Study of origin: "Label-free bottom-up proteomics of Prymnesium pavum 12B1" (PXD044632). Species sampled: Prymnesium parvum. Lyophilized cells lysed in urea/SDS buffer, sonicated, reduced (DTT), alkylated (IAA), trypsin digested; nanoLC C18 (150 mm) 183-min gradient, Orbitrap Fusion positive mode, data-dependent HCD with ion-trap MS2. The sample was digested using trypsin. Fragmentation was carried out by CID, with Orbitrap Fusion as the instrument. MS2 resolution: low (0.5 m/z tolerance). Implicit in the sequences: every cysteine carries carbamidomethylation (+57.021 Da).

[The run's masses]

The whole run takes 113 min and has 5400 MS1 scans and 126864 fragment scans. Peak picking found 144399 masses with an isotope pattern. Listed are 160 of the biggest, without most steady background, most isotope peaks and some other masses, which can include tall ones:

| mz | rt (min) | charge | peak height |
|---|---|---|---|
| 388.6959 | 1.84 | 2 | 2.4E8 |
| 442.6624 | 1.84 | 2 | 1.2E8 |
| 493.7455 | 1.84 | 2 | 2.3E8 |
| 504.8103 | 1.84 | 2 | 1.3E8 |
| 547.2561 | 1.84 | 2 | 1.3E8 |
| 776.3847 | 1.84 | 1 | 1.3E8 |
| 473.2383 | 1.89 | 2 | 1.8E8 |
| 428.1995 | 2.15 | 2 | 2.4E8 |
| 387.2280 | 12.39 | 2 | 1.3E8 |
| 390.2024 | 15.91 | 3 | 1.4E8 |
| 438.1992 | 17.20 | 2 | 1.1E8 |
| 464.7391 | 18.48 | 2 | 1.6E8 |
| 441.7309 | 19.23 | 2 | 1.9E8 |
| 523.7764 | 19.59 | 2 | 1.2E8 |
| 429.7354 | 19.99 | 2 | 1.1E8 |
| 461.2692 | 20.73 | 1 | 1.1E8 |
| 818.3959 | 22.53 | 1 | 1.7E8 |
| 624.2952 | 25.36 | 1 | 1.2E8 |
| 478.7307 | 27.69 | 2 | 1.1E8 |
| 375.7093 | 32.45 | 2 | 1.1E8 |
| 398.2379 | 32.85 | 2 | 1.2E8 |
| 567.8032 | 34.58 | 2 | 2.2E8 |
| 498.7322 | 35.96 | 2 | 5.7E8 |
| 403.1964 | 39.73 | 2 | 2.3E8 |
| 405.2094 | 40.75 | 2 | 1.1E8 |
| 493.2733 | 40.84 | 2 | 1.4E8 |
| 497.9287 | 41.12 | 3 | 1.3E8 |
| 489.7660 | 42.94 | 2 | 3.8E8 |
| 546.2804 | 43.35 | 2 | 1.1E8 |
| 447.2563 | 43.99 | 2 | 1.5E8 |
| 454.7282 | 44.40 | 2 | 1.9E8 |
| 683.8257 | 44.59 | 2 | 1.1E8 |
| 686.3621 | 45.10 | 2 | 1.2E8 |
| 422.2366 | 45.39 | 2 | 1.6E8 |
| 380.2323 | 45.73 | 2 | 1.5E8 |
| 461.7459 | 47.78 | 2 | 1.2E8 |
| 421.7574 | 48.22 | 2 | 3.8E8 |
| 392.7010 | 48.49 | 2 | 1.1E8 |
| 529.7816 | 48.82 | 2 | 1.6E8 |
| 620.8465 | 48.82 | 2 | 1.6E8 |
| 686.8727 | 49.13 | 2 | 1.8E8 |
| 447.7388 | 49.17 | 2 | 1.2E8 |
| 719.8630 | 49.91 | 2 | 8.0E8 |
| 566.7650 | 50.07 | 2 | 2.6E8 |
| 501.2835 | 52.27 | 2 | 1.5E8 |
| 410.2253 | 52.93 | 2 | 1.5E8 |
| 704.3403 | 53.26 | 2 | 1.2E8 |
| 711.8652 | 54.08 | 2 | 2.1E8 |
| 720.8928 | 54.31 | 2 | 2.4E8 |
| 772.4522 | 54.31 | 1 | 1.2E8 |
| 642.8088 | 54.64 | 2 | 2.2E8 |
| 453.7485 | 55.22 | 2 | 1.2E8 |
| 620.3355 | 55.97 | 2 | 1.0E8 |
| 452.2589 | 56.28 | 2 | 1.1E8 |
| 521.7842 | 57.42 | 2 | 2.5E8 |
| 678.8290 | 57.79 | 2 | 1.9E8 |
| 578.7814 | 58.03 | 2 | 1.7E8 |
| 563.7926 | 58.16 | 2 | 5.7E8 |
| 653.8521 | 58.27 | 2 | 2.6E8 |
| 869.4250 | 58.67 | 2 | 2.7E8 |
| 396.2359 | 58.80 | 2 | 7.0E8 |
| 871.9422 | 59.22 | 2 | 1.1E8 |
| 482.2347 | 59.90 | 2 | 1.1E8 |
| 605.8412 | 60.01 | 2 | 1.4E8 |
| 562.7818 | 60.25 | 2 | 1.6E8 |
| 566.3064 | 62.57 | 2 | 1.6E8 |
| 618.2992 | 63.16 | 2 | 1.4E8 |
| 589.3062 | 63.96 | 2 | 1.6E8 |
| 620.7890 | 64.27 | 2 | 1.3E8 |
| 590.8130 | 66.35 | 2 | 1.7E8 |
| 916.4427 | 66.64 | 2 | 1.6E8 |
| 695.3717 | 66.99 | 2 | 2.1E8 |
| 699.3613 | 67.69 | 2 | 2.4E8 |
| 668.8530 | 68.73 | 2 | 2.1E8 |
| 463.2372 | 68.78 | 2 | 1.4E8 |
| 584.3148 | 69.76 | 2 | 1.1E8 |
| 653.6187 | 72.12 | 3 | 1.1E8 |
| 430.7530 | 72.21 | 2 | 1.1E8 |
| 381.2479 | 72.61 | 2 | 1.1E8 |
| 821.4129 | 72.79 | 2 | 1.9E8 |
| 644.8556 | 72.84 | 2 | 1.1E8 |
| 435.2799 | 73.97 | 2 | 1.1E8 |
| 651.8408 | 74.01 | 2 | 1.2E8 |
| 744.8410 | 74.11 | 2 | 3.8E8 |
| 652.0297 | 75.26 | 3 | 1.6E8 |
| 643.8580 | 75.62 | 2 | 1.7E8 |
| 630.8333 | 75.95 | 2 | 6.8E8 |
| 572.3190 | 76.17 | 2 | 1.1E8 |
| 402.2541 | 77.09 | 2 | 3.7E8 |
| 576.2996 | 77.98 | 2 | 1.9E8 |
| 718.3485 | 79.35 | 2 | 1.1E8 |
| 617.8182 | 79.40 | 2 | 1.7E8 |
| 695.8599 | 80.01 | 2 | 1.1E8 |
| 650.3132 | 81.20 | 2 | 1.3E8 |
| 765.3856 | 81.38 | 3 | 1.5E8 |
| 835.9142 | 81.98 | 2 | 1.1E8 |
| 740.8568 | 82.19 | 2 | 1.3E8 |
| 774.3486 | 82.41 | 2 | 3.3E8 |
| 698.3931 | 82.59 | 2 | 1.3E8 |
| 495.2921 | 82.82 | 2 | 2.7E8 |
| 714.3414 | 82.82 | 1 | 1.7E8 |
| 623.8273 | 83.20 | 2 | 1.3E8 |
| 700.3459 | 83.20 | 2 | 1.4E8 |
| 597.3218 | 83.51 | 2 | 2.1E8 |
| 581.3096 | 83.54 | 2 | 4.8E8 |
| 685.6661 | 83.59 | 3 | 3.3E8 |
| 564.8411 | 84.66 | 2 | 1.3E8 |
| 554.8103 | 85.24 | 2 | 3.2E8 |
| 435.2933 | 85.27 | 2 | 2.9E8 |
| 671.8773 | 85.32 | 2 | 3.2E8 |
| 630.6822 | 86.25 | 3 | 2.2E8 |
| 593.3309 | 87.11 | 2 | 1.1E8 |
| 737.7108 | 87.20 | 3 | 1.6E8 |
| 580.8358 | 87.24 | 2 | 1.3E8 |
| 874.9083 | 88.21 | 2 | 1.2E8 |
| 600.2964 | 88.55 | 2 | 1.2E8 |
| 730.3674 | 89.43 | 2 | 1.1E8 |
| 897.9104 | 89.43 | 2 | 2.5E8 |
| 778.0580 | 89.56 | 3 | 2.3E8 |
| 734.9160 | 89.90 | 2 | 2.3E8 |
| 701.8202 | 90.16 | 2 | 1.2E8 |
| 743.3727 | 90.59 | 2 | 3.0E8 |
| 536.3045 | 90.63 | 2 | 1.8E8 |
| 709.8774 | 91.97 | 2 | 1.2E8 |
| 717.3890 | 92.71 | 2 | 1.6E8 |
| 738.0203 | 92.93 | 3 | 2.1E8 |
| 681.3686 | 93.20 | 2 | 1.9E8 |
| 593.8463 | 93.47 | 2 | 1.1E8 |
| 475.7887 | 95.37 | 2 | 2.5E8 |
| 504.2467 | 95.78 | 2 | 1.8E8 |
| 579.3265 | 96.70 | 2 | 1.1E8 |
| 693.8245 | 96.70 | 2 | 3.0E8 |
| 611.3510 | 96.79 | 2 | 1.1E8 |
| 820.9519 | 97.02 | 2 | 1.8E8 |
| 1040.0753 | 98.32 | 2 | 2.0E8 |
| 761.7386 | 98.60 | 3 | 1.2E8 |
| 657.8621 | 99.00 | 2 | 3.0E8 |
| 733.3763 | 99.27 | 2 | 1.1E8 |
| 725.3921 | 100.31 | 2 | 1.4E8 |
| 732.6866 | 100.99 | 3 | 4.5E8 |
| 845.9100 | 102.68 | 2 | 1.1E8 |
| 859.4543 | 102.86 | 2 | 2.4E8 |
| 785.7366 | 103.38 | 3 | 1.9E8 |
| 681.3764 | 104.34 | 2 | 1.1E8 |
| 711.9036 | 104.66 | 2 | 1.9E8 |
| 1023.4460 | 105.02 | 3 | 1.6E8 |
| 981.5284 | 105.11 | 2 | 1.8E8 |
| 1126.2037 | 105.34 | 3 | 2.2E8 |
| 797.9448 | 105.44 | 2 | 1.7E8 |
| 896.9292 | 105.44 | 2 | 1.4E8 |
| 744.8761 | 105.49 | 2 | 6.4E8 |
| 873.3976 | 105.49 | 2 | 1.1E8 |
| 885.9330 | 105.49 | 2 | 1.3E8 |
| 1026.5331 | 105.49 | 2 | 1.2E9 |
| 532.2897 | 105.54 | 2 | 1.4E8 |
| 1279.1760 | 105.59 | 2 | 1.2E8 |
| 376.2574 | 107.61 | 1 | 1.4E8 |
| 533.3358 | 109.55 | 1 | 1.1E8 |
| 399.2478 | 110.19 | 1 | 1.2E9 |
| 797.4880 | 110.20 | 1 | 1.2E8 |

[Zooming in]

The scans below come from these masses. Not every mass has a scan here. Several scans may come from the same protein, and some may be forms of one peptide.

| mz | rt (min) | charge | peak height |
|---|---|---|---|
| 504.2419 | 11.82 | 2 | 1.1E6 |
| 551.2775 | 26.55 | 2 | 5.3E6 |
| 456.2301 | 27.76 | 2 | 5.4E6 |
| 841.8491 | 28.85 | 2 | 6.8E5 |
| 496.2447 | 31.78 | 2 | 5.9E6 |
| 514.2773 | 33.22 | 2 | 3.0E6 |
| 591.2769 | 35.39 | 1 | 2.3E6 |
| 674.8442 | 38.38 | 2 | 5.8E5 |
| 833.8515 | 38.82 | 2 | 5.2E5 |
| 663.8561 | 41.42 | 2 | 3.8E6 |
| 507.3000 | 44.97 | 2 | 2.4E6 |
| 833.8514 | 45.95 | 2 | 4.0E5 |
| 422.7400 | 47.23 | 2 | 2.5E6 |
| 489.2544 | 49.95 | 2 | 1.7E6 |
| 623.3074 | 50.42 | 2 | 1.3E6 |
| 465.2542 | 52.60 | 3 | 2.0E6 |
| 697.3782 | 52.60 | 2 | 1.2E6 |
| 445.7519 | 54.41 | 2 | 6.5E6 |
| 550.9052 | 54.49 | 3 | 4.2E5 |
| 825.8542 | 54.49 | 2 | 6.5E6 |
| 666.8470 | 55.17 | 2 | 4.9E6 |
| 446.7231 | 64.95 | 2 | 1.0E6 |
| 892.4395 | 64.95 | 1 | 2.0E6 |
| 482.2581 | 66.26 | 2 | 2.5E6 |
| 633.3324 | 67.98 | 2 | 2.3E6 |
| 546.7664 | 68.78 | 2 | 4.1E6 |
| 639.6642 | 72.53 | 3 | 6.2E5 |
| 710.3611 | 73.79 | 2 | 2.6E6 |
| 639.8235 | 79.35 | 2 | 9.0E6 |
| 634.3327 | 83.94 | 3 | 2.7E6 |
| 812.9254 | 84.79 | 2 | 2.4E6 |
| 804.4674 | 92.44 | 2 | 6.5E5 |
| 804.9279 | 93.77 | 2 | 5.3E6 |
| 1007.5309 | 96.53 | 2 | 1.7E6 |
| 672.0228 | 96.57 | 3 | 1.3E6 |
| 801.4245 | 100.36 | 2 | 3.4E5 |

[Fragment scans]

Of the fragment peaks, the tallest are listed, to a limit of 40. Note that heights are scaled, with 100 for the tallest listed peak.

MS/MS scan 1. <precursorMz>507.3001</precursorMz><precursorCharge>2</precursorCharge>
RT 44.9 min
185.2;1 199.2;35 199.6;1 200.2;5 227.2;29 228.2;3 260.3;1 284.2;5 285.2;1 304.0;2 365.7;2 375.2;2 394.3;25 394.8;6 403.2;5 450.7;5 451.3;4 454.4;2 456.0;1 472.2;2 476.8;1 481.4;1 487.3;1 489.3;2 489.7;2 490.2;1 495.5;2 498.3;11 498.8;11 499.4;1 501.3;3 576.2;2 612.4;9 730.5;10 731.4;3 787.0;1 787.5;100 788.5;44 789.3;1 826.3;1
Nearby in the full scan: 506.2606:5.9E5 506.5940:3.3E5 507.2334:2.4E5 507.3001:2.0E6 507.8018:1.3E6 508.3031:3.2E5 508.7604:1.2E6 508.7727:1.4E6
Marked peaks: 199.2 = a2 | 227.2 = b2 | 284.2 = b3 | 394.3 = y8(2+) | 450.7 = y9(2+) | 498.3 = parent-H2O(2+) | 730.5 = y7 | 731.4 = y7 13C | 787.5 = y8 | 788.5 = y8 13C
Rank 1: IIGPQGSTLK, tentative; alternatively LIGPQGSTLK, tentative
The sequence fits with Ile and with Leu.
From: K Homology domain-containing protein (AB1Y20_013767, A0AB34IGE5)

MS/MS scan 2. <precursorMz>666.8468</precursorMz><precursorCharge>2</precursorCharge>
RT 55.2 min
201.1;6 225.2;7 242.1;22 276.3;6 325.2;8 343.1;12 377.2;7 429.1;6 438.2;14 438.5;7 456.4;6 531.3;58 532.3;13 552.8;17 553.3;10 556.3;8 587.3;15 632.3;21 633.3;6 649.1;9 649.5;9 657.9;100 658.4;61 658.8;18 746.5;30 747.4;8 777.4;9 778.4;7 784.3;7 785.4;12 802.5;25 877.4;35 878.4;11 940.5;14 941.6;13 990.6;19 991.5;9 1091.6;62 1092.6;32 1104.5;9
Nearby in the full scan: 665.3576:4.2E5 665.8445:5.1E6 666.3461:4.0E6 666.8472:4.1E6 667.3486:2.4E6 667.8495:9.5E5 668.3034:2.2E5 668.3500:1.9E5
Marked peaks: 225.2 = b2-NH3 | 242.1 = b2 | 276.3 = y2 | 325.2 = b3-H2O | 343.1 = b3 | 377.2 = y3 | 438.2 = b4-H2O | 456.4 = b4 | 531.3 = y5 | 532.3 = y5 13C | 587.3 = b5 | 632.3 = y6 | 633.3 = y6 13C | 657.9 = parent-H2O(2+) | 746.5 = y7 | 747.4 = y7 13C | 784.3 = b7-H2O | 785.4 = b7-NH3 | 802.5 = b7 | 877.4 = y8 | 878.4 = y8 13C | 990.6 = y9 | 991.5 = y9 13C | 1091.6 = y10 | 1092.6 = y10 13C
Rank 1: IQTLMNTPGTTR, confident
From: K Homology domain-containing protein (AB1Y20_013767, A0AB34IGE5)

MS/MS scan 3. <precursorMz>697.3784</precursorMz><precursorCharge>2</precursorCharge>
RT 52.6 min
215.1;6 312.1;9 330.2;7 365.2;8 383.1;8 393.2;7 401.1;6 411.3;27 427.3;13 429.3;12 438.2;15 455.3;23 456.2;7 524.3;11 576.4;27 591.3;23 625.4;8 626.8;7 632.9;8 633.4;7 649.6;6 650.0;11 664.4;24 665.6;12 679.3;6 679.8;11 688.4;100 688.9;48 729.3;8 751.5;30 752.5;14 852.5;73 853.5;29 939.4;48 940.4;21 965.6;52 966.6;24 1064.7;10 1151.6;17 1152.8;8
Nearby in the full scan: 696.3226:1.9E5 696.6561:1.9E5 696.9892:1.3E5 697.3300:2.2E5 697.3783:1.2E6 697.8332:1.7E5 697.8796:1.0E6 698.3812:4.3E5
Marked peaks: 215.1 = a2 | 312.1 = b3-H2O | 330.2 = b3 | 411.3 = b4-H2O | 429.3 = b4 | 438.2 = y3 | 524.3 = b5-H2O | 576.4 = y10(2+) | 625.4 = b6-H2O | 632.9 = y11(2+) | 664.4 = y5 | 665.6 = y5 13C | 688.4 = parent-H2O(2+) | 751.5 = y6 | 752.5 = y6 13C | 852.5 = y7 | 853.5 = y7 13C | 965.6 = y8 | 966.6 = y8 13C | 1064.7 = y9 | 1151.6 = y10 | 1152.8 = y10 13C
Rank 1: ELSVITSPEYKK, confident
From: Uncharacterized protein (AB1Y20_020855, A0AB34JUR4)

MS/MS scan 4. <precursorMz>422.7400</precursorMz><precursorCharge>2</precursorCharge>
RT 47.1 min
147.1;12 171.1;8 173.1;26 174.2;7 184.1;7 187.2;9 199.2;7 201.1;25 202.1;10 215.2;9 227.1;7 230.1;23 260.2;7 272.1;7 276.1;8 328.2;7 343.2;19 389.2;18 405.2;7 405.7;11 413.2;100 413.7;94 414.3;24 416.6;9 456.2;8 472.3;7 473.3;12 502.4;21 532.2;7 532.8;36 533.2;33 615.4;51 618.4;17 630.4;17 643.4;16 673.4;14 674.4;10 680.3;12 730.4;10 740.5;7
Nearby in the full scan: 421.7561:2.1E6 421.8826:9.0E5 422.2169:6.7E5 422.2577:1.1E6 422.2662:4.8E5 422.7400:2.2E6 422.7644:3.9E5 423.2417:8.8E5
Marked peaks: 147.1 = y1 | 230.1 = b2 | 276.1 = y2 | 343.2 = b3 | 389.2 = y3 | 413.7 = parent-H2O(2+) | 456.2 = b4 | 502.4 = y4 | 615.4 = y5 | 680.3 = b6-H2O | 730.4 = y6
Rank 1: NDLLIEK, confident
From: K Homology domain-containing protein (AB1Y20_013767, A0AB34IGE5)

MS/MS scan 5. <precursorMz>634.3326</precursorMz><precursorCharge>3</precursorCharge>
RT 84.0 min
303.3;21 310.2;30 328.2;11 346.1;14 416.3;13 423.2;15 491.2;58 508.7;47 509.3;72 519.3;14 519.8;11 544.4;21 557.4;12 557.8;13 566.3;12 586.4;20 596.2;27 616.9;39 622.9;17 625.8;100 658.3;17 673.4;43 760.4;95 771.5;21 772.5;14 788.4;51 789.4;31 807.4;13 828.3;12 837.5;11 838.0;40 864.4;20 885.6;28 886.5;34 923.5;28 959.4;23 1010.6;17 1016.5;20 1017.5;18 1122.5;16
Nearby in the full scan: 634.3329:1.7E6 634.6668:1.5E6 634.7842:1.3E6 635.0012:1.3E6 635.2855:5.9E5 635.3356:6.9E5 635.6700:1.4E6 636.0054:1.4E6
Marked peaks: 303.3 = y2 | 416.3 = y3 | 508.7 = y8(2+) | 544.4 = y4 | 557.4 = b10(2+) | 566.3 = y9(2+) | 658.3 = b6 | 673.4 = y5 | 771.5 = b7 | 788.4 = y6 | 789.4 = y6 13C | 837.5 = y14(2+) | 864.4 = b15(2+) | 885.6 = b8 | 1016.5 = y8
Rank 1: VKPSFVLNPMDEQLQR, confident
From: Bromo domain-containing protein (AB1Y20_002754, A0AB34JBA4)

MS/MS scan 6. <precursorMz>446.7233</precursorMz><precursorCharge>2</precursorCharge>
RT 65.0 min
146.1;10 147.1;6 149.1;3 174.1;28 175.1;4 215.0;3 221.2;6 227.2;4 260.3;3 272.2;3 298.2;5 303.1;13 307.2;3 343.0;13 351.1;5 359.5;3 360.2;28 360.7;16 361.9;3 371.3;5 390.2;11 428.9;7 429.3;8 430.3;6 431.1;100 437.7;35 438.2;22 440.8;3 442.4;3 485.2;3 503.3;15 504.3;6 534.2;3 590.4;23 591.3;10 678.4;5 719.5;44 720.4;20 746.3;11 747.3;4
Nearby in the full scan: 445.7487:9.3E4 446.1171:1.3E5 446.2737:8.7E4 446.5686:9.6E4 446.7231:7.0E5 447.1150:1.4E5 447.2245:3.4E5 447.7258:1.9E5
Marked peaks: 146.1 = a1 | 147.1 = y1 | 174.1 = b1 | 260.3 = y2 | 303.1 = b2 | 360.2 = y7(2+) | 390.2 = b3 | 437.7 = parent-H2O(2+) | 503.3 = y5 | 504.3 = y5 13C | 534.2 = b5 | 590.4 = y6 | 591.3 = y6 13C | 719.5 = y7 | 720.4 = y7 13C | 746.3 = b7 | 747.3 = b7 13C
Rank 1: [Acetyl]-MESGSVLK, confident
From: Uncharacterized protein (AB1Y20_004965, A0AB34J4K9)

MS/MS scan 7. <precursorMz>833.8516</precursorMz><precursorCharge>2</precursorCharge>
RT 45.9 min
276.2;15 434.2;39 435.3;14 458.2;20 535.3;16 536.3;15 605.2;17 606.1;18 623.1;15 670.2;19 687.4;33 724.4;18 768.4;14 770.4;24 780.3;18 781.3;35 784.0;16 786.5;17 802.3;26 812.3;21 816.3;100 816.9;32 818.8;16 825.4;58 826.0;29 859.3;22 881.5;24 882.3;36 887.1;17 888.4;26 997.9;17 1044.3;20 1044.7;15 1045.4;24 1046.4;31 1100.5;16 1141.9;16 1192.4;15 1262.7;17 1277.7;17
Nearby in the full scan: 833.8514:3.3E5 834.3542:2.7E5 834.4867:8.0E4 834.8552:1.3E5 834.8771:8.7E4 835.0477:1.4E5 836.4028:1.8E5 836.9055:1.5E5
Marked peaks: 276.2 = y2 | 434.2 = y4 | 435.3 = y4 13C | 458.2 = b5-H2O | 535.3 = y5 | 605.2 = b6-H2O | 623.1 = b6 | 768.4 = b7-H2O | 780.3 = y8 | 786.5 = b7 | 859.3 = a8 | 881.5 = y9 | 887.1 = b8 | 1044.3 = y10 | 1262.7 = y12
Rank 1: GTDMAM[Oxidation]YTGSTTGTTR, fairly confident; alternatively GTDM[Oxidation]AMYTGSTTGTTR, doubtful
The doubt is over which residue is modified.
From: Uncharacterized protein (AB1Y20_020855, A0AB34JUR4)

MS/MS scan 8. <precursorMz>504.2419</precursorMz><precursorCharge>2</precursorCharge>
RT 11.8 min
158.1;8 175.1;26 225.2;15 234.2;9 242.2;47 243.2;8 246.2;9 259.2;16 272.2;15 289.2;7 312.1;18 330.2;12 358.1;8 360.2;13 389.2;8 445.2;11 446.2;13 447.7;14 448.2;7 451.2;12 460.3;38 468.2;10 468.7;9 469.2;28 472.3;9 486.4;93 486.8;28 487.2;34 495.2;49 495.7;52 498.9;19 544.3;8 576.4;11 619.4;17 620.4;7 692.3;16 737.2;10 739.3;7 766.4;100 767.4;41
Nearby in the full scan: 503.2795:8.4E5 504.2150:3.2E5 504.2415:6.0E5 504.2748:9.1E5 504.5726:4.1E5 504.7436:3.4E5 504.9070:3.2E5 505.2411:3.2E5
Marked peaks: 225.2 = b2-NH3 | 242.2 = b2 | 246.2 = y2 | 360.2 = y4 | 389.2 = b3 | 447.7 = y9(2+) | 486.4 = b4-H2O or y6-H2O | 495.7 = parent-H2O(2+) | 544.3 = b5-NH3 | 619.4 = y7 | 766.4 = y8 | 767.4 = y8 13C
Rank 1: LQM[Oxidation]DGSGGVK, confident
From: Uncharacterized protein (AB1Y20_004965, A0AB34J4K9)

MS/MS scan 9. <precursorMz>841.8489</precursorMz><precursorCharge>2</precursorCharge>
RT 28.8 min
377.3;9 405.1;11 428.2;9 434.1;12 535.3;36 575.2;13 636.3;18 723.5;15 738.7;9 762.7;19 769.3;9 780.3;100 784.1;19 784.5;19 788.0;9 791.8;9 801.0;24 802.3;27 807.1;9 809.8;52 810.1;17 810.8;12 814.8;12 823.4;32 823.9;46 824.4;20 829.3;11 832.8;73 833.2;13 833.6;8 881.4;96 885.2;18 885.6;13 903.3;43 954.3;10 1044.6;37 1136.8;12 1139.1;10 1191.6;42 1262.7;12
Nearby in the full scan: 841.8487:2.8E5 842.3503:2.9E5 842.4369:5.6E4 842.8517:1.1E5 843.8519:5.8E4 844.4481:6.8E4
Against scan 7, this peptide measures about 15.99 Da heavier. The peaks in common include that scan's y4, y5, y8, y9 and y10. Moved by the same mass: that scan's b7 to 802.3, b8 to 903.3.
Marked peaks: 377.3 = y3 | 434.1 = y4 | 535.3 = y5 | 636.3 = y6 | 723.5 = y7 | 780.3 = y8 | 802.3 = b7 | 832.8 = parent-H2O(2+) | 881.4 = y9 | 903.3 = b8 | 1044.6 = y10 | 1191.6 = y11
Rank 1: GTDM[Oxidation]AM[Oxidation]YTGSTTGTTR, confident
From: Uncharacterized protein (AB1Y20_020855, A0AB34JUR4)

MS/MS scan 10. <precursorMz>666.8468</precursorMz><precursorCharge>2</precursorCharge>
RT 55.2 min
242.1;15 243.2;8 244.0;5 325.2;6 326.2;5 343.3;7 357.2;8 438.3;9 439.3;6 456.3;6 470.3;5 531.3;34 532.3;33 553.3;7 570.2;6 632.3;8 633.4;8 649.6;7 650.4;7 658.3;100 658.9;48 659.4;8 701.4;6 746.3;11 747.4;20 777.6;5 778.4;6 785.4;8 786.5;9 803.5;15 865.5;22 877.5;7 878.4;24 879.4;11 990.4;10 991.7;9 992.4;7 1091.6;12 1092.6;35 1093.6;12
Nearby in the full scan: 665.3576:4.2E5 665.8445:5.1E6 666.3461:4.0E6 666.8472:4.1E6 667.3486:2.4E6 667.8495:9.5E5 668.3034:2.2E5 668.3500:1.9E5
The same precursor as scan 2 and at about the same time. Recurring here: that scan's b3, b4, y5, y6, y7, y8, y9 and y10.
Marked peaks: 242.1 = b2 | 325.2 = b3-H2O | 343.3 = b3 | 438.3 = b4-H2O | 456.3 = b4 | 531.3 = y5 | 570.2 = b5-NH3 | 632.3 = y6 | 701.4 = b6 | 746.3 = y7 | 785.4 = b7-NH3 | 877.5 = y8 | 990.4 = y9 | 1091.6 = y10
Rank 1: IQTLMNTPGTTR, confident
From: K Homology domain-containing protein (AB1Y20_013767, A0AB34IGE5)

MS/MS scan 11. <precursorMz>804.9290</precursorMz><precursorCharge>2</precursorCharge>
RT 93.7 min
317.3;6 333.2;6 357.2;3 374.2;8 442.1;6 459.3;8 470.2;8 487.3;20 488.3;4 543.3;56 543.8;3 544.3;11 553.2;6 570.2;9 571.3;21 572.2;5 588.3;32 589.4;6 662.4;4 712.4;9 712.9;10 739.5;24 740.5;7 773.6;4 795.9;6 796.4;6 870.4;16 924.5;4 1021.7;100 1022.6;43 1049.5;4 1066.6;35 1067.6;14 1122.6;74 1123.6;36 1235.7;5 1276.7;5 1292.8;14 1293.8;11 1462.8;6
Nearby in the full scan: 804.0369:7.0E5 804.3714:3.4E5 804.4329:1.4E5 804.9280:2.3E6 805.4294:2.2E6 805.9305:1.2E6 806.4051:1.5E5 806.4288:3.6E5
Marked peaks: 317.3 = b3 | 333.2 = y2 | 357.2 = b4-NH3 | 374.2 = b4 | 459.3 = a5 | 470.2 = b5-NH3 | 487.3 = b5 | 488.3 = b5 13C | 543.3 = y4 | 570.2 = b6-H2O | 571.3 = b6-NH3 | 572.2 = b6-NH3 13C | 588.3 = b6 | 589.4 = b6 13C | 712.4 = y13(2+) | 739.5 = y6 | 740.5 = y6 13C | 795.9 = parent-H2O(2+) | 870.4 = b9 | 924.5 = y8 | 1021.7 = y9 | 1022.6 = y9 13C | 1049.5 = b11-NH3 | 1066.6 = b11 | 1067.6 = b11 13C | 1122.6 = y10 | 1123.6 = y10 13C | 1235.7 = y11 | 1276.7 = b13 | 1292.8 = y12 | 1293.8 = y12 13C | 1462.8 = b14
Rank 1: NAMGITPGQPVPLWK, confident
From: Uncharacterized protein (AB1Y20_004965, A0AB34J4K9)

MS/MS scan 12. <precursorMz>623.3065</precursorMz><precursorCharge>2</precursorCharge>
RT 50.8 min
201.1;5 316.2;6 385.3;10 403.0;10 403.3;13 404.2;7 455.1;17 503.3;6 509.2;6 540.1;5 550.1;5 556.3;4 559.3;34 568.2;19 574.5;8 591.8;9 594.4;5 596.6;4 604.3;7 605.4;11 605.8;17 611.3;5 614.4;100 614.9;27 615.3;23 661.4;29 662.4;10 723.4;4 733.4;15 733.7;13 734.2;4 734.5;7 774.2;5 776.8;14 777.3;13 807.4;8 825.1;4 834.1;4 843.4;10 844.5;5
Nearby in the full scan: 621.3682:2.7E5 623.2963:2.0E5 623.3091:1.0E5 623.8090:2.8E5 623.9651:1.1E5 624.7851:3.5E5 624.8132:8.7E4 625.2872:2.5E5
Marked peaks: 455.1 = b4-NH3 | 503.3 = y4 | 559.3 = y10(2+) | 568.2 = b5-NH3 | 604.3 = y5 | 614.4 = parent-H2O(2+) | 661.4 = y6 | 662.4 = y6 13C | 774.2 = y7
Rank 1: QPMDLGTVQEK, confident
From: Bromo domain-containing protein (AB1Y20_002754, A0AB34JBA4)

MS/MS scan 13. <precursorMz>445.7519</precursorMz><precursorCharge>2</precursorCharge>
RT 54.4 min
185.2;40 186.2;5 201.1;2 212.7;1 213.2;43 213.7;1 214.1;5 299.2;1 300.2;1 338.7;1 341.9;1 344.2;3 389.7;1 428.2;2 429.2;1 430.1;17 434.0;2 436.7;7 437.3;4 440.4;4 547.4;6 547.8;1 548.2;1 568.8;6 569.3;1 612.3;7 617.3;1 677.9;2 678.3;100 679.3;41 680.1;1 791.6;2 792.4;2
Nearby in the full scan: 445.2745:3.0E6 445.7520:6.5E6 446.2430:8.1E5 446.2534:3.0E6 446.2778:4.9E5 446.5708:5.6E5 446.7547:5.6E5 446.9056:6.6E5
Marked peaks: 185.2 = a2 | 213.2 = b2 | 344.2 = b3 | 436.7 = parent-H2O(2+) | 547.4 = y5 | 678.3 = y6 | 679.3 = y6 13C
Rank 1: VIMTDALK, tentative
From: Uncharacterized protein (AB1Y20_020855, A0AB34JUR4), if the peptide is right

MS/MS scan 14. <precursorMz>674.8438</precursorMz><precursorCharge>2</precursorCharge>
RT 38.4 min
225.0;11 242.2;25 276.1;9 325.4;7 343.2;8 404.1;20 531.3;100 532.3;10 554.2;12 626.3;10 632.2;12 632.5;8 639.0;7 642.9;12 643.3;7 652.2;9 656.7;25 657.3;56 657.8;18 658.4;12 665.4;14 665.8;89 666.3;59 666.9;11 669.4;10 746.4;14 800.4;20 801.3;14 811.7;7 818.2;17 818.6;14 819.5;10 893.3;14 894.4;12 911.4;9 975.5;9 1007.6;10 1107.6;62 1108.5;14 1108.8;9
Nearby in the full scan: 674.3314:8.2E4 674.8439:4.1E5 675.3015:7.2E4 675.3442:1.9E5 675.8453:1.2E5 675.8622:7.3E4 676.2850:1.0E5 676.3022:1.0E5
Compared with scan 2, the neutral mass is about 15.99 Da heavier. The peaks in common include that scan's b2, b3, y2, y5, y6 and y7. Shifted by that mass: scan 2's b7 to 818.6, y8 to 893.3, y10 to 1107.6.
Marked peaks: 225.0 = b2-NH3 | 242.2 = b2 | 276.1 = y2 | 325.4 = b3-H2O | 343.2 = b3 | 531.3 = y5 | 532.3 = y5 13C | 554.2 = y10(2+) | 632.2 = y6 | 665.8 = parent-H2O(2+) | 746.4 = y7 | 800.4 = b7-H2O | 818.6 = b7 | 893.3 = y8 | 1107.6 = y10 | 1108.5 = y10 13C
Rank 1: IQTLM[Oxidation]NTPGTTR, confident
From: K Homology domain-containing protein (AB1Y20_013767, A0AB34IGE5)

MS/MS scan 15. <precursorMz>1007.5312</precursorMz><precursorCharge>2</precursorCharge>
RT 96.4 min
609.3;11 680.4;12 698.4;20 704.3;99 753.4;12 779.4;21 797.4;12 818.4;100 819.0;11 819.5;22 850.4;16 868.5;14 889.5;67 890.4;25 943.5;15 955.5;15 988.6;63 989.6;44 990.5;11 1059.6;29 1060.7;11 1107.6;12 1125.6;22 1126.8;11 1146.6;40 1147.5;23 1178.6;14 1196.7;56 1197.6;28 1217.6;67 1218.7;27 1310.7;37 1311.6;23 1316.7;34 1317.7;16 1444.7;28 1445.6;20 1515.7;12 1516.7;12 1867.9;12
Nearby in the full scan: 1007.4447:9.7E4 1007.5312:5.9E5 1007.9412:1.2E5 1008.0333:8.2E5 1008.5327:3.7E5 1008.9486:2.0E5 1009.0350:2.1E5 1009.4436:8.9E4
Marked peaks: 609.3 = b8-H2O | 680.4 = b9-H2O | 698.4 = b9 | 704.3 = y6 | 779.4 = b10-H2O | 797.4 = b10 | 818.4 = y7 | 850.4 = b11-H2O | 868.5 = b11 | 889.5 = y8 | 890.4 = y8 13C | 955.5 = b12 | 988.6 = y9 | 989.6 = y9 13C | 1059.6 = y10 | 1060.7 = y10 13C | 1107.6 = b14-H2O | 1125.6 = b14 | 1126.8 = b14 13C | 1146.6 = y11 | 1147.5 = y11 13C | 1178.6 = b15-H2O | 1196.7 = b15 | 1197.6 = b15 13C | 1217.6 = y12 | 1218.7 = y12 13C | 1310.7 = b16 | 1311.6 = b16 13C | 1316.7 = y13 | 1317.7 = y13 13C | 1444.7 = y15 | 1445.6 = y15 13C | 1515.7 = y16 | 1516.7 = y16 13C | 1867.9 = b21
Rank 1: IVAGGTAGAVASAVANPTDLMK, confident
From: Uncharacterized protein (AB1Y20_004965, A0AB34J4K9)

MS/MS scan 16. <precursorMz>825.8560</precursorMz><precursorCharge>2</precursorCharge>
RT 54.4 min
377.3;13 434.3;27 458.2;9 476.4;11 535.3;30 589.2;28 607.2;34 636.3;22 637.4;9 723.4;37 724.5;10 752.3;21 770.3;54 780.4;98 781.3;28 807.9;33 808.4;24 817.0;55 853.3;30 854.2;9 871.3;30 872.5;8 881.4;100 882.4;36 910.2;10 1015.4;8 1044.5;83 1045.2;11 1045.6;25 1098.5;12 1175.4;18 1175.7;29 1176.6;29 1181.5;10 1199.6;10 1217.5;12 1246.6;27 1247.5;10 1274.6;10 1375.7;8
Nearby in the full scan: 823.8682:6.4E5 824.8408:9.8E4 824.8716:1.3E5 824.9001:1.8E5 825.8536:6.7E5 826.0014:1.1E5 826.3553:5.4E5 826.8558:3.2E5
Compared with scan 7, this peptide measures about 15.99 Da lighter. Recurring here: scan 7's y4, y5, y8, y9 and y10. Moved by the same mass: scan 7's b6 to 607.2, b7 to 770.3, b8 to 871.3, y12 to 1246.6.
Marked peaks: 377.3 = y3 | 434.3 = y4 | 458.2 = b5-H2O | 476.4 = b5 | 535.3 = y5 | 589.2 = b6-H2O | 607.2 = b6 | 636.3 = y6 | 637.4 = y6 13C | 723.4 = y7 | 724.5 = y7 13C | 752.3 = b7-H2O | 770.3 = b7 | 780.4 = y8 | 781.3 = y8 13C | 817.0 = parent-H2O(2+) | 853.3 = b8-H2O | 854.2 = b8-H2O 13C | 871.3 = b8 | 872.5 = b8 13C | 881.4 = y9 | 882.4 = y9 13C | 1015.4 = b10 | 1044.5 = y10 | 1098.5 = b11-H2O | 1175.7 = y11 | 1199.6 = b12-H2O | 1217.5 = b12 | 1246.6 = y12 | 1247.5 = y12 13C | 1274.6 = b13 | 1375.7 = b14
Rank 1: GTDMAMYTGSTTGTTR, confident
From: Uncharacterized protein (AB1Y20_020855, A0AB34JUR4)

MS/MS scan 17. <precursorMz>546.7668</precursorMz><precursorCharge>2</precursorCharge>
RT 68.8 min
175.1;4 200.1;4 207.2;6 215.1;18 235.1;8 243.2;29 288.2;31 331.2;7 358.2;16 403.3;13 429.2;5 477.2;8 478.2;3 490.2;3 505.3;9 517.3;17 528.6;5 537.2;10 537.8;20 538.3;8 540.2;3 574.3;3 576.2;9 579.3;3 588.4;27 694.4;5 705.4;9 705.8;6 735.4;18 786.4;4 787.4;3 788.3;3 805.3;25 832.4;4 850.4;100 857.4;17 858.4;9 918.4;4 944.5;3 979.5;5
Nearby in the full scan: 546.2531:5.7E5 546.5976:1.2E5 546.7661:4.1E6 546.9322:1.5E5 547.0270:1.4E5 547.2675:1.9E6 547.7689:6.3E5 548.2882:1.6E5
Marked peaks: 175.1 = y1 | 215.1 = a2 | 243.2 = b2 | 288.2 = y2 | 358.2 = b3 | 403.3 = y3 | 477.2 = a4 | 490.2 = y8(2+) | 505.3 = b4 | 517.3 = y4 | 537.8 = parent-H2O(2+) | 576.2 = b5 | 588.4 = y5 | 735.4 = y6 | 805.3 = b7 | 832.4 = y7-H2O | 850.4 = y7 | 918.4 = b8 | 979.5 = y8
Rank 1: LEDFANDIR, confident
From: Bromo domain-containing protein (AB1Y20_002754, A0AB34JBA4)

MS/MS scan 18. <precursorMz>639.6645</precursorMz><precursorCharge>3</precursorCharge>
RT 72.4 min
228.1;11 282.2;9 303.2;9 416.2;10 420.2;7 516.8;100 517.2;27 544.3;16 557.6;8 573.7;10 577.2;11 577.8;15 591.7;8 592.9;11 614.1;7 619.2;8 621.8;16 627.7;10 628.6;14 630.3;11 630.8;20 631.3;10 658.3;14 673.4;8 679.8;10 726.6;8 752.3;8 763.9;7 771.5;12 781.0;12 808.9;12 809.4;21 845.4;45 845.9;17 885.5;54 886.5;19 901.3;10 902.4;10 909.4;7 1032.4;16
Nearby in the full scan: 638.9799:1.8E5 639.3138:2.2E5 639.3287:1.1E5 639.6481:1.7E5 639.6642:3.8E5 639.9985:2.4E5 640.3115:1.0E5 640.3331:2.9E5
Compared with scan 5, this peptide measures about 16.00 Da heavier. Recurring here: scan 5's b6, b7, b8, y2, y3, y4 and y5. Moved by the same mass, divided by the ion's charge: scan 5's y8 to 1032.4, y8(2+) to 516.8, y14(2+) to 845.4.
Marked peaks: 228.1 = b2 | 303.2 = y2 | 416.2 = y3 | 516.8 = y8(2+) | 544.3 = y4 | 573.7 = y9(2+) | 630.8 = y10(2+) | 658.3 = b6 | 673.4 = y5 | 679.8 = y11(2+) | 771.5 = b7 | 845.4 = y14(2+) | 885.5 = b8 | 886.5 = b8 13C | 909.4 = y15(2+) | 1032.4 = y8
Rank 1: VKPSFVLNPM[Oxidation]DEQLQR, confident
From: Bromo domain-containing protein (AB1Y20_002754, A0AB34JBA4)

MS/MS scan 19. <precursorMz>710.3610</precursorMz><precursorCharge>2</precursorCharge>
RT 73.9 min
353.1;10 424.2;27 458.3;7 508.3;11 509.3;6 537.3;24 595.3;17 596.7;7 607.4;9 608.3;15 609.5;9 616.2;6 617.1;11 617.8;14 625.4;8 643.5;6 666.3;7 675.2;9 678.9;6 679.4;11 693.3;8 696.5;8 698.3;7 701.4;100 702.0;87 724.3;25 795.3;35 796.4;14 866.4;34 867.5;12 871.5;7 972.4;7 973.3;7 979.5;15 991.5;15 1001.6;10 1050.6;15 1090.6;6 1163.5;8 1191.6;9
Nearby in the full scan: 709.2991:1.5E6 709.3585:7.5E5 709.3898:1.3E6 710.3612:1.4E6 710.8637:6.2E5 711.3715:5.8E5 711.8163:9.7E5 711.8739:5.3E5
Marked peaks: 353.1 = b3-NH3 | 424.2 = b4-NH3 | 508.3 = y4 | 537.3 = b5-NH3 | 595.3 = y5 | 607.4 = b6-H2O | 608.3 = b6-NH3 | 625.4 = b6 | 679.4 = b7-NH3 | 696.5 = b7 | 701.4 = parent-H2O(2+) | 724.3 = y6 | 795.3 = y7 | 796.4 = y7 13C | 866.4 = y8 | 867.5 = y8 13C | 979.5 = y9 | 1050.6 = y10 | 1163.5 = y11
Rank 1: QQIALAAESGFER, confident
From: K Homology domain-containing protein (AB1Y20_013767, A0AB34IGE5)

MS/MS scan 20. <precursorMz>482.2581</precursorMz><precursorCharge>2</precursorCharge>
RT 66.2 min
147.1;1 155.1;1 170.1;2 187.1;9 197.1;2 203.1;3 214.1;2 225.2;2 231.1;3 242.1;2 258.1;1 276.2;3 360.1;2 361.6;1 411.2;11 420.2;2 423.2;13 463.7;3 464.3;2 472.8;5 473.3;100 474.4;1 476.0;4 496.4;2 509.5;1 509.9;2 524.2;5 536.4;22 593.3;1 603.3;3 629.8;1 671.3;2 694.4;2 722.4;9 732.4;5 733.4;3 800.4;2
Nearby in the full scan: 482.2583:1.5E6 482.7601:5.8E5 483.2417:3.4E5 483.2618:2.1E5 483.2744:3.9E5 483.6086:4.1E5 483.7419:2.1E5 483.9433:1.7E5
Marked peaks: 147.1 = y1 | 214.1 = a2 | 276.2 = y2 | 411.2 = b4-NH3 | 423.2 = y3 | 473.3 = parent-H2O(2+) | 524.2 = b5-NH3 | 536.4 = y4 | 671.3 = b6-NH3 | 722.4 = y6 | 800.4 = b7-NH3
Rank 1: QLGEIFEK, fairly confident
From: Bromo domain-containing protein (AB1Y20_002754, A0AB34JBA4)

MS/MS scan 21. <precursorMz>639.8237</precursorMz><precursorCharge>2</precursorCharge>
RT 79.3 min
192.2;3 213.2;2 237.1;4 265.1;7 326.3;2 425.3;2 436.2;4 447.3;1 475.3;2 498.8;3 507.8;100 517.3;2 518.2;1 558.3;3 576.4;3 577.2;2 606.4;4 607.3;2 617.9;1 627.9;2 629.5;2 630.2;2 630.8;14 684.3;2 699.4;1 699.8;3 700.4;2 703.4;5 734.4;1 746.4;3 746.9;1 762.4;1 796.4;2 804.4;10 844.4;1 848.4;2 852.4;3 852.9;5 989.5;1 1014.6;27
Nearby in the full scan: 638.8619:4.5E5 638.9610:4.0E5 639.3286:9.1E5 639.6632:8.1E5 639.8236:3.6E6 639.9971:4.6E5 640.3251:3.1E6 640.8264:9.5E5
Marked peaks: 237.1 = a2 | 265.1 = b2 | 475.3 = b4 | 498.8 = y8-H2O(2+) | 507.8 = y8(2+) | 517.3 = y4 | 576.4 = b5 | 630.8 = parent-H2O(2+) | 703.4 = y5 | 762.4 = b6 | 804.4 = y6 | 989.5 = b8 | 1014.6 = y8
Rank 1: YTPITWQVDR, confident
From: Uncharacterized protein (AB1Y20_020855, A0AB34JUR4)

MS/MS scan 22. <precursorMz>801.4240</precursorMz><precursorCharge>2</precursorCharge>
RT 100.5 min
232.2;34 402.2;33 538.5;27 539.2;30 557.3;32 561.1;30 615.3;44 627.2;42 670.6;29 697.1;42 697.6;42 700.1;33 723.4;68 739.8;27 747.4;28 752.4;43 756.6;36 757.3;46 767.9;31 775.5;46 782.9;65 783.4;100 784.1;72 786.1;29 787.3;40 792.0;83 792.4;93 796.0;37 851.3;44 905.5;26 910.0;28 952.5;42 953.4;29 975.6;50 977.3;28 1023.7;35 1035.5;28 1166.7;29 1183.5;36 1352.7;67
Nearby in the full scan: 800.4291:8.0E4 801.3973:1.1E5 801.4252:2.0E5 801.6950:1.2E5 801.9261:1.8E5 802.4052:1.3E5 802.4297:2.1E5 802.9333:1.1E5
Marked peaks: 561.1 = y5 | 627.2 = b6 | 775.5 = y7 | 792.4 = parent-H2O(2+) | 975.6 = y9 | 1023.7 = b10-H2O
Rank 1: NQLTAVSLLTDAAER, tentative
From: Uncharacterized protein (AB1Y20_020897, A0AB34JVZ4), if the peptide is right

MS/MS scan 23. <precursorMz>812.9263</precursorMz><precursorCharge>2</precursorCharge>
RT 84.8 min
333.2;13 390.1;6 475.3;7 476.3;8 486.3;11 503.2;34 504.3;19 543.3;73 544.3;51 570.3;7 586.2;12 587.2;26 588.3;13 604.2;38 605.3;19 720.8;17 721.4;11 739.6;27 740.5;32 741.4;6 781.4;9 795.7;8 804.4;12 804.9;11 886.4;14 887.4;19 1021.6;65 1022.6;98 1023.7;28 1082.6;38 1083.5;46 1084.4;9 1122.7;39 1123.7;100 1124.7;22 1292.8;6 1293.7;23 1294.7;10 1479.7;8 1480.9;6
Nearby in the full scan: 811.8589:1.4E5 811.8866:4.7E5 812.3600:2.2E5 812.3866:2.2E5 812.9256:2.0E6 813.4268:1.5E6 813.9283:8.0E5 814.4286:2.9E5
Relative to scan 11, the neutral mass is about 15.99 Da heavier. Recurring here: that scan's y4, y6, y9 and y10. Shifted by that mass: that scan's b4 to 390.1, b5 to 503.2, b6 to 604.2, b9 to 886.4, b11 to 1082.6.
Marked peaks: 333.2 = b3 or y2 | 390.1 = b4 | 475.3 = a5 | 486.3 = b5-NH3 | 503.2 = b5 | 543.3 = y4 | 586.2 = b6-H2O | 587.2 = b6-NH3 | 588.3 = b6-NH3 13C | 604.2 = b6 | 605.3 = b6 13C | 720.8 = y13(2+) | 739.6 = y6 | 886.4 = b9 | 1021.6 = y9 | 1082.6 = b11 | 1122.7 = y10
Rank 1: NAM[Oxidation]GITPGQPVPLWK, confident
From: Uncharacterized protein (AB1Y20_004965, A0AB34J4K9)

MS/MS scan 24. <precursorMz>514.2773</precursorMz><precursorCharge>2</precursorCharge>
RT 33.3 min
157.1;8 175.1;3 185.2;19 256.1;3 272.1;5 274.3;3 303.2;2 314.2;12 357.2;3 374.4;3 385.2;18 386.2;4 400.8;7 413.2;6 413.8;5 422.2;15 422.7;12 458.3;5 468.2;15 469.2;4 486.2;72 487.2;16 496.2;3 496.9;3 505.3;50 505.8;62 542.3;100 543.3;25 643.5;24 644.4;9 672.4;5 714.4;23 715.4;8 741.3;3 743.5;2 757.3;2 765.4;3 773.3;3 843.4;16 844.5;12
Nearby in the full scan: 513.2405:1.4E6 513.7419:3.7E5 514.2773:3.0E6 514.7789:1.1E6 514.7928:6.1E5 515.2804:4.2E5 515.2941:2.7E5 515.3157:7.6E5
Marked peaks: 175.1 = y1 | 185.2 = b2 | 274.3 = y2 | 314.2 = b3 | 357.2 = a4 | 385.2 = b4 | 386.2 = b4 13C | 422.2 = y8(2+) | 458.3 = a5 | 468.2 = b5-H2O | 469.2 = b5-H2O 13C | 486.2 = b5 | 487.2 = b5 13C | 505.3 = parent-H2O(2+) | 542.3 = y5 | 543.3 = y5 13C | 643.5 = y6 | 644.4 = y6 13C | 714.4 = y7 | 715.4 = y7 13C | 843.4 = y8
Rank 1: ALEATPGNVR, confident
From: K Homology domain-containing protein (AB1Y20_013767, A0AB34IGE5)

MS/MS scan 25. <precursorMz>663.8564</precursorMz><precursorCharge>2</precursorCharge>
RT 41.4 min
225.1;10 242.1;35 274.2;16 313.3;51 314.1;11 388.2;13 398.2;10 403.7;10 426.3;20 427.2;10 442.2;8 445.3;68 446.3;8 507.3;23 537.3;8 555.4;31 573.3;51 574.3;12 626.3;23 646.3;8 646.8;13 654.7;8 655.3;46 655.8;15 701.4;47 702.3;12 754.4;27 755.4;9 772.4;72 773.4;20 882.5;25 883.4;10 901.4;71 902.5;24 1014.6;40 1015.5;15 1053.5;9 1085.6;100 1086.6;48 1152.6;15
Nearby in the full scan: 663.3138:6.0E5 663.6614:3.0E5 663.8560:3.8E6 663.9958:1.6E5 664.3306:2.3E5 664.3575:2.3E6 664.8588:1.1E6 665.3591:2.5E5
Marked peaks: 225.1 = b2-NH3 | 242.1 = b2 | 274.2 = y2 | 313.3 = b3 | 388.2 = y3 | 398.2 = a4 | 426.3 = b4 | 442.2 = y8-H2O(2+) | 445.3 = y4 | 446.3 = y4 13C | 537.3 = b5-H2O | 555.4 = b5 | 573.3 = y5 | 574.3 = y5 13C | 626.3 = b6 | 655.3 = parent-H2O(2+) | 655.8 = parent-NH3(2+) | 701.4 = y6 | 702.3 = y6 13C | 754.4 = b7 | 772.4 = y7 | 773.4 = y7 13C | 882.5 = b8 | 901.4 = y8 | 902.5 = y8 13C | 1014.6 = y9 | 1015.5 = y9 13C | 1053.5 = b10 | 1085.6 = y10 | 1086.6 = y10 13C | 1152.6 = b11
Rank 1: IQALEAQQGNVR, confident
From: K Homology domain-containing protein (AB1Y20_013767, A0AB34IGE5)

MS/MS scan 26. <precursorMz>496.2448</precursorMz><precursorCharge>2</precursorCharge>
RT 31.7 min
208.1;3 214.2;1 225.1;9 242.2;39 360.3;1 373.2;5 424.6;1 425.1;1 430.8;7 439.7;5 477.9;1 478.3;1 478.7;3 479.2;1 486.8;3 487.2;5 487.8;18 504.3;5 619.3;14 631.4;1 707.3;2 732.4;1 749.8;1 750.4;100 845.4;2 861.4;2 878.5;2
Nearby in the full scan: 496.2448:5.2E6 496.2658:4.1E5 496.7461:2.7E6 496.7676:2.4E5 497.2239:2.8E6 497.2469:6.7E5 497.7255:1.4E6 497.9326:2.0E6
Compared with scan 8, the neutral mass is about 15.99 Da lighter. The peaks in common include scan 8's b2 and y7. Shifted by that mass, divided by the ion's charge: scan 8's b3 to 373.2, y8 to 750.4, y9(2+) to 439.7.
Marked peaks: 214.2 = a2 | 225.1 = b2-NH3 | 242.2 = b2 | 373.2 = b3 | 430.8 = y9-H2O(2+) | 439.7 = y9(2+) | 504.3 = y6 | 619.3 = y7 | 732.4 = y8-H2O | 750.4 = y8 | 845.4 = b9 | 861.4 = y9-NH3
Rank 1: LQMDGSGGVK, confident
From: Uncharacterized protein (AB1Y20_004965, A0AB34J4K9)

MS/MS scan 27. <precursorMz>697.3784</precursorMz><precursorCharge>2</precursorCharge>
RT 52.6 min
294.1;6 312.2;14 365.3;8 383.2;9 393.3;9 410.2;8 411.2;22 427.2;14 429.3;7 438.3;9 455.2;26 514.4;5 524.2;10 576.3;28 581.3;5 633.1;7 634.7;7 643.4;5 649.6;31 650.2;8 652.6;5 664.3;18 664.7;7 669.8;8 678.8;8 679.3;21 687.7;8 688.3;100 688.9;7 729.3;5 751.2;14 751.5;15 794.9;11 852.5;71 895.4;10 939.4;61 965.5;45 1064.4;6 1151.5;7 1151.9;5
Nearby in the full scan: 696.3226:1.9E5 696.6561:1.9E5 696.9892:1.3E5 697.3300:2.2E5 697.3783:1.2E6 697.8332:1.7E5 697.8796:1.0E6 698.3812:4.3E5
Same precursor as scan 3 and at about the same time. The peaks in common include that scan's y3, y5, y6, y7, y8, y10, y10(2+) and y11(2+).
Marked peaks: 312.2 = b3-H2O | 411.2 = b4-H2O | 427.2 = y7(2+) | 429.3 = b4 | 438.3 = y3 | 514.4 = a5 | 524.2 = b5-H2O | 576.3 = y10(2+) | 633.1 = y11(2+) | 643.4 = b6 | 664.3 = y5 | 688.3 = parent-H2O(2+) | 751.5 = y6 | 852.5 = y7 | 965.5 = y8 | 1151.5 = y10
Rank 1: ELSVITSPEYKK, confident
From: Uncharacterized protein (AB1Y20_020855, A0AB34JUR4)

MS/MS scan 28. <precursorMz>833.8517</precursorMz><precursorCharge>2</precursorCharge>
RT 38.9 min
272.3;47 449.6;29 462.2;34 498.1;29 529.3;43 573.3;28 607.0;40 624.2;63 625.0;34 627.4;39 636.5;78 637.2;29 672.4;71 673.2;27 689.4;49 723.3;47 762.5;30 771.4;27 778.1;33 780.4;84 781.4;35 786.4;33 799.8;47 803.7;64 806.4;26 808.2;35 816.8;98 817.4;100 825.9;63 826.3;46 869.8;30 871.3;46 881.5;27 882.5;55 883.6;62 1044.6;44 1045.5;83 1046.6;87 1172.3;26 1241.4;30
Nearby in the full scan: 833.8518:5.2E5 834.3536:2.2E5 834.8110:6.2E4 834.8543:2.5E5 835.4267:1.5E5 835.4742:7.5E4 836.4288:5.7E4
Same precursor as scan 7, but 7 min earlier. Shared peaks include scan 7's b7, y8, y9 and y10.
Marked peaks: 636.5 = y6 | 723.3 = y7 | 762.5 = y8-H2O | 780.4 = y8 | 781.4 = y8 13C | 786.4 = b7 | 881.5 = y9 | 1044.6 = y10
Rank 1: GTDMAM[Oxidation]YTGSTTGTTR, leaning; alternatively GTDM[Oxidation]AMYTGSTTGTTR, doubtful
The doubt is over which residue is modified.
From: Uncharacterized protein (AB1Y20_020855, A0AB34JUR4)

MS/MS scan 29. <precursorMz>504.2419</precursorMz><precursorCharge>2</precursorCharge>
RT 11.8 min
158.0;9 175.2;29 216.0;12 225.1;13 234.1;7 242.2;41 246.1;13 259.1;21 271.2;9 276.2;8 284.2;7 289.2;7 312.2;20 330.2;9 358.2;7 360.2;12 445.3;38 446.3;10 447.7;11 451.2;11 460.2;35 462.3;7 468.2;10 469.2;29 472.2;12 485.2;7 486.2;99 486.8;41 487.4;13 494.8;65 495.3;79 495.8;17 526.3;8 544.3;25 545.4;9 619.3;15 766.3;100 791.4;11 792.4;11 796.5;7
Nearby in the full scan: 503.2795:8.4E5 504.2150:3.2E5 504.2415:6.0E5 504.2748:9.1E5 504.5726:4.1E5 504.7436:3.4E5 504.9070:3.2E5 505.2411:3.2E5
The same precursor as scan 8 and at about the same time. Shared peaks include that scan's b2, y2, y4, y7, y8 and y9(2+).
Marked peaks: 225.1 = b2-NH3 | 242.2 = b2 | 246.1 = y2 | 360.2 = y4 | 447.7 = y9(2+) | 495.3 = parent-H2O(2+) | 619.3 = y7 | 766.3 = y8
Rank 1: LQM[Oxidation]DGSGGVK, confident
From: Uncharacterized protein (AB1Y20_004965, A0AB34J4K9)

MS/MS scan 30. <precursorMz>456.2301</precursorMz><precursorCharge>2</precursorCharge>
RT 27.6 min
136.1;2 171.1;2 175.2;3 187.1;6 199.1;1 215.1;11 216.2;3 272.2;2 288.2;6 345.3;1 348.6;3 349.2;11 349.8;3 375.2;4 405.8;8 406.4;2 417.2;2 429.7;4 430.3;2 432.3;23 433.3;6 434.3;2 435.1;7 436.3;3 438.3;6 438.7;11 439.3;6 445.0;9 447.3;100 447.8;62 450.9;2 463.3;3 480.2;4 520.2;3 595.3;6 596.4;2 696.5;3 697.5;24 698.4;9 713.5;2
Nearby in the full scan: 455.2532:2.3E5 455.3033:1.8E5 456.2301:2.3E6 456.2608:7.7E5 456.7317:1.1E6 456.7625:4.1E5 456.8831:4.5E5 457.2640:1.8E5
Marked peaks: 136.1 = immonium Y | 175.2 = y1 | 216.2 = b2 | 288.2 = y2 | 375.2 = y3 | 432.3 = y4 | 433.3 = y4 13C | 447.3 = parent-H2O(2+) | 463.3 = b4-NH3 | 480.2 = b4 | 520.2 = b5-NH3 | 595.3 = y5 | 596.4 = y5 13C | 696.5 = y6
Rank 1: QSTYGSLR, confident
From: Uncharacterized protein (AB1Y20_004965, A0AB34J4K9)

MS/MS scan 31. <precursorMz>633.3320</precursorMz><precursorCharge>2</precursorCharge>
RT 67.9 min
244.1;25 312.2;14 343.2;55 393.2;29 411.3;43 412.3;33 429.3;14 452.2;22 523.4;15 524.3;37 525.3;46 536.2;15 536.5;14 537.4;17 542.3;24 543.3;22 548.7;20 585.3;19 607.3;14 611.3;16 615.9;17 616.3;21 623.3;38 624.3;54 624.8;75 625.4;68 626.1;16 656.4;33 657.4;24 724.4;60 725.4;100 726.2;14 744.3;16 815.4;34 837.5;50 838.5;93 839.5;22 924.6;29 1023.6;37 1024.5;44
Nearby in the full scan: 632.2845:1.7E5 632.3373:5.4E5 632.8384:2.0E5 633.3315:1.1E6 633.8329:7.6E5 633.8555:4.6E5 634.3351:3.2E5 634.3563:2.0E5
Against scan 3, the neutral mass is about 128.09 Da lighter. Shared peaks include scan 3's b4. Moved by the same mass: that scan's y5 to 536.2 (y4 here), y6 to 623.3 (y5 here), y7 to 724.4 (y6 here), y8 to 837.5 (y7 here), y10 to 1023.6 (y9 here).
Marked peaks: 312.2 = b3-H2O | 411.3 = b4-H2O | 429.3 = b4 | 524.3 = b5-H2O | 536.2 = y4 | 542.3 = b5 | 623.3 = y5 | 624.3 = parent-H2O(2+) | 724.4 = y6 | 837.5 = y7 | 1023.6 = y9
Rank 1: ELSVITSPEYK, confident
From: Uncharacterized protein (AB1Y20_020855, A0AB34JUR4)

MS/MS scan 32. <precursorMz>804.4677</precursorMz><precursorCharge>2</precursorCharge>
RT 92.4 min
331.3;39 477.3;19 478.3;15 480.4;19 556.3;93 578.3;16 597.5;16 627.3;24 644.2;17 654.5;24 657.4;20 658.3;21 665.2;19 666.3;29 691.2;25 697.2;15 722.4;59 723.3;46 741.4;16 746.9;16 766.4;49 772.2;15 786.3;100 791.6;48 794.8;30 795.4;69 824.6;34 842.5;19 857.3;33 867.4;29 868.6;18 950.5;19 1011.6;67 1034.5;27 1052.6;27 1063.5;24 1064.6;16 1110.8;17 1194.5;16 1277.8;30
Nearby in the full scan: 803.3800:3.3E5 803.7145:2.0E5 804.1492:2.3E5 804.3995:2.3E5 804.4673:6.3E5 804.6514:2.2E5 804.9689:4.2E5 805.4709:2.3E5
Marked peaks: 331.3 = y3 | 480.4 = b5-H2O | 556.3 = y6 | 597.5 = b6 | 654.5 = b7 | 741.4 = b8 | 766.4 = y8 | 795.4 = parent-H2O(2+) | 824.6 = b9-H2O | 842.5 = b9 | 867.4 = y9 | 868.6 = y9 13C | 1011.6 = y11 | 1034.5 = b11-H2O | 1052.6 = b11 | 1110.8 = y12 | 1277.8 = b14
Rank 1: TIGLLVGSTPLPGAPSK, confident
From: Uncharacterized protein (AB1Y20_020897, A0AB34JVZ4)

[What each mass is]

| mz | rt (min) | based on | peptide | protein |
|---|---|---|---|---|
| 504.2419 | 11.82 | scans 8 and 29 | LQM[Oxidation]DGSGGVK | Uncharacterized protein (A0AB34J4K9) |
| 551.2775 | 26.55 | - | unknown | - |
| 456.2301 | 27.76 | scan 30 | QSTYGSLR | Uncharacterized protein (A0AB34J4K9) |
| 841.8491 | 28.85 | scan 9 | GTDM[Oxidation]AM[Oxidation]YTGSTTGTTR | Uncharacterized protein (A0AB34JUR4) |
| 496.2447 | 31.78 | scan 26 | LQMDGSGGVK | Uncharacterized protein (A0AB34J4K9) |
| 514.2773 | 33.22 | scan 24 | ALEATPGNVR | K Homology domain-containing protein (A0AB34IGE5) |
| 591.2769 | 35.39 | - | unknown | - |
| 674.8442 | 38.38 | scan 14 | IQTLM[Oxidation]NTPGTTR | K Homology domain-containing protein (A0AB34IGE5) |
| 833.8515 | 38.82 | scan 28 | GTDMAM[Oxidation]YTGSTTGTTR (site uncertain) | Uncharacterized protein (A0AB34JUR4) |
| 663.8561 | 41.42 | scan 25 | IQALEAQQGNVR | K Homology domain-containing protein (A0AB34IGE5) |
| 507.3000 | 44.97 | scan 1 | IIGPQGSTLK (I or L uncertain) | K Homology domain-containing protein (A0AB34IGE5) |
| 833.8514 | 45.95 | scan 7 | GTDMAM[Oxidation]YTGSTTGTTR (site uncertain) | Uncharacterized protein (A0AB34JUR4) |
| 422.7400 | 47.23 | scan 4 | NDLLIEK | K Homology domain-containing protein (A0AB34IGE5) |
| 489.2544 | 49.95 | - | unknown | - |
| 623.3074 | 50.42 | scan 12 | QPMDLGTVQEK | Bromo domain-containing protein (A0AB34JBA4) |
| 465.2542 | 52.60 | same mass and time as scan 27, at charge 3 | ELSVITSPEYKK | Uncharacterized protein (A0AB34JUR4) |
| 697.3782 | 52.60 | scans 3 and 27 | ELSVITSPEYKK | Uncharacterized protein (A0AB34JUR4) |
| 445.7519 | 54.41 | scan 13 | VIMTDALK (only a guess) | Uncharacterized protein (A0AB34JUR4), if the peptide is right |
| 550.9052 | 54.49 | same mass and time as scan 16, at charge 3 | GTDMAMYTGSTTGTTR | Uncharacterized protein (A0AB34JUR4) |
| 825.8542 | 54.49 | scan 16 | GTDMAMYTGSTTGTTR | Uncharacterized protein (A0AB34JUR4) |
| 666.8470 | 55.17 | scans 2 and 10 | IQTLMNTPGTTR | K Homology domain-containing protein (A0AB34IGE5) |
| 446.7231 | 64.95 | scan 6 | [Acetyl]-MESGSVLK | Uncharacterized protein (A0AB34J4K9) |
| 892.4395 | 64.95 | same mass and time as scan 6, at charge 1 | [Acetyl]-MESGSVLK | Uncharacterized protein (A0AB34J4K9) |
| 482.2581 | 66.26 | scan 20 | QLGEIFEK | Bromo domain-containing protein (A0AB34JBA4) |
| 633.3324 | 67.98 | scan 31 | ELSVITSPEYK | Uncharacterized protein (A0AB34JUR4) |
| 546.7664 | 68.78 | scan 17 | LEDFANDIR | Bromo domain-containing protein (A0AB34JBA4) |
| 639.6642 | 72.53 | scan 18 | VKPSFVLNPM[Oxidation]DEQLQR | Bromo domain-containing protein (A0AB34JBA4) |
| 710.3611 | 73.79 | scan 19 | QQIALAAESGFER | K Homology domain-containing protein (A0AB34IGE5) |
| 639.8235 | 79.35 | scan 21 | YTPITWQVDR | Uncharacterized protein (A0AB34JUR4) |
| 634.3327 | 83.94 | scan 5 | VKPSFVLNPMDEQLQR | Bromo domain-containing protein (A0AB34JBA4) |
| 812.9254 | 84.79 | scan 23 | NAM[Oxidation]GITPGQPVPLWK | Uncharacterized protein (A0AB34J4K9) |
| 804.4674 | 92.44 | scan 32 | TIGLLVGSTPLPGAPSK | Uncharacterized protein (A0AB34JVZ4) |
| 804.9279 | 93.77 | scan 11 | NAMGITPGQPVPLWK | Uncharacterized protein (A0AB34J4K9) |
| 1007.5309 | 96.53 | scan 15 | IVAGGTAGAVASAVANPTDLMK | Uncharacterized protein (A0AB34J4K9) |
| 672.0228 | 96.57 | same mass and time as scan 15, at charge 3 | IVAGGTAGAVASAVANPTDLMK | Uncharacterized protein (A0AB34J4K9) |
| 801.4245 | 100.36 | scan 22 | NQLTAVSLLTDAAER (uncertain) | Uncharacterized protein (A0AB34JVZ4), if the peptide is right |

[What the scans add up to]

- Scans 1, 2, 4, 10, 14, 19, 24 and 25: 6 peptides of K Homology domain-containing protein (AB1Y20_013767, A0AB34IGE5). These scans cover residues 21-32, 161-179, 185-194, 434-446 and 464-473 of its 572 residues.
- Scans 3, 7, 9, 16, 21, 27, 28 and 31: 4 peptides of Uncharacterized protein (AB1Y20_020855, A0AB34JUR4). These scans cover residues 79-90, 534-549 and 557-566 of its 616 residues. Scan 13 may belong here too.
- Scans 5, 12, 17, 18 and 20: 4 peptides of Bromo domain-containing protein (AB1Y20_002754, A0AB34JBA4). These scans cover residues 55-70, 108-118, 127-135 and 157-164 of its 377 residues.
- Scans 6, 8, 11, 15, 23, 26, 29 and 30: 5 peptides of Uncharacterized protein (AB1Y20_004965, A0AB34J4K9). These scans cover residues 1-8, 34-43, 75-82, 91-105 and 107-128 of its 298 residues.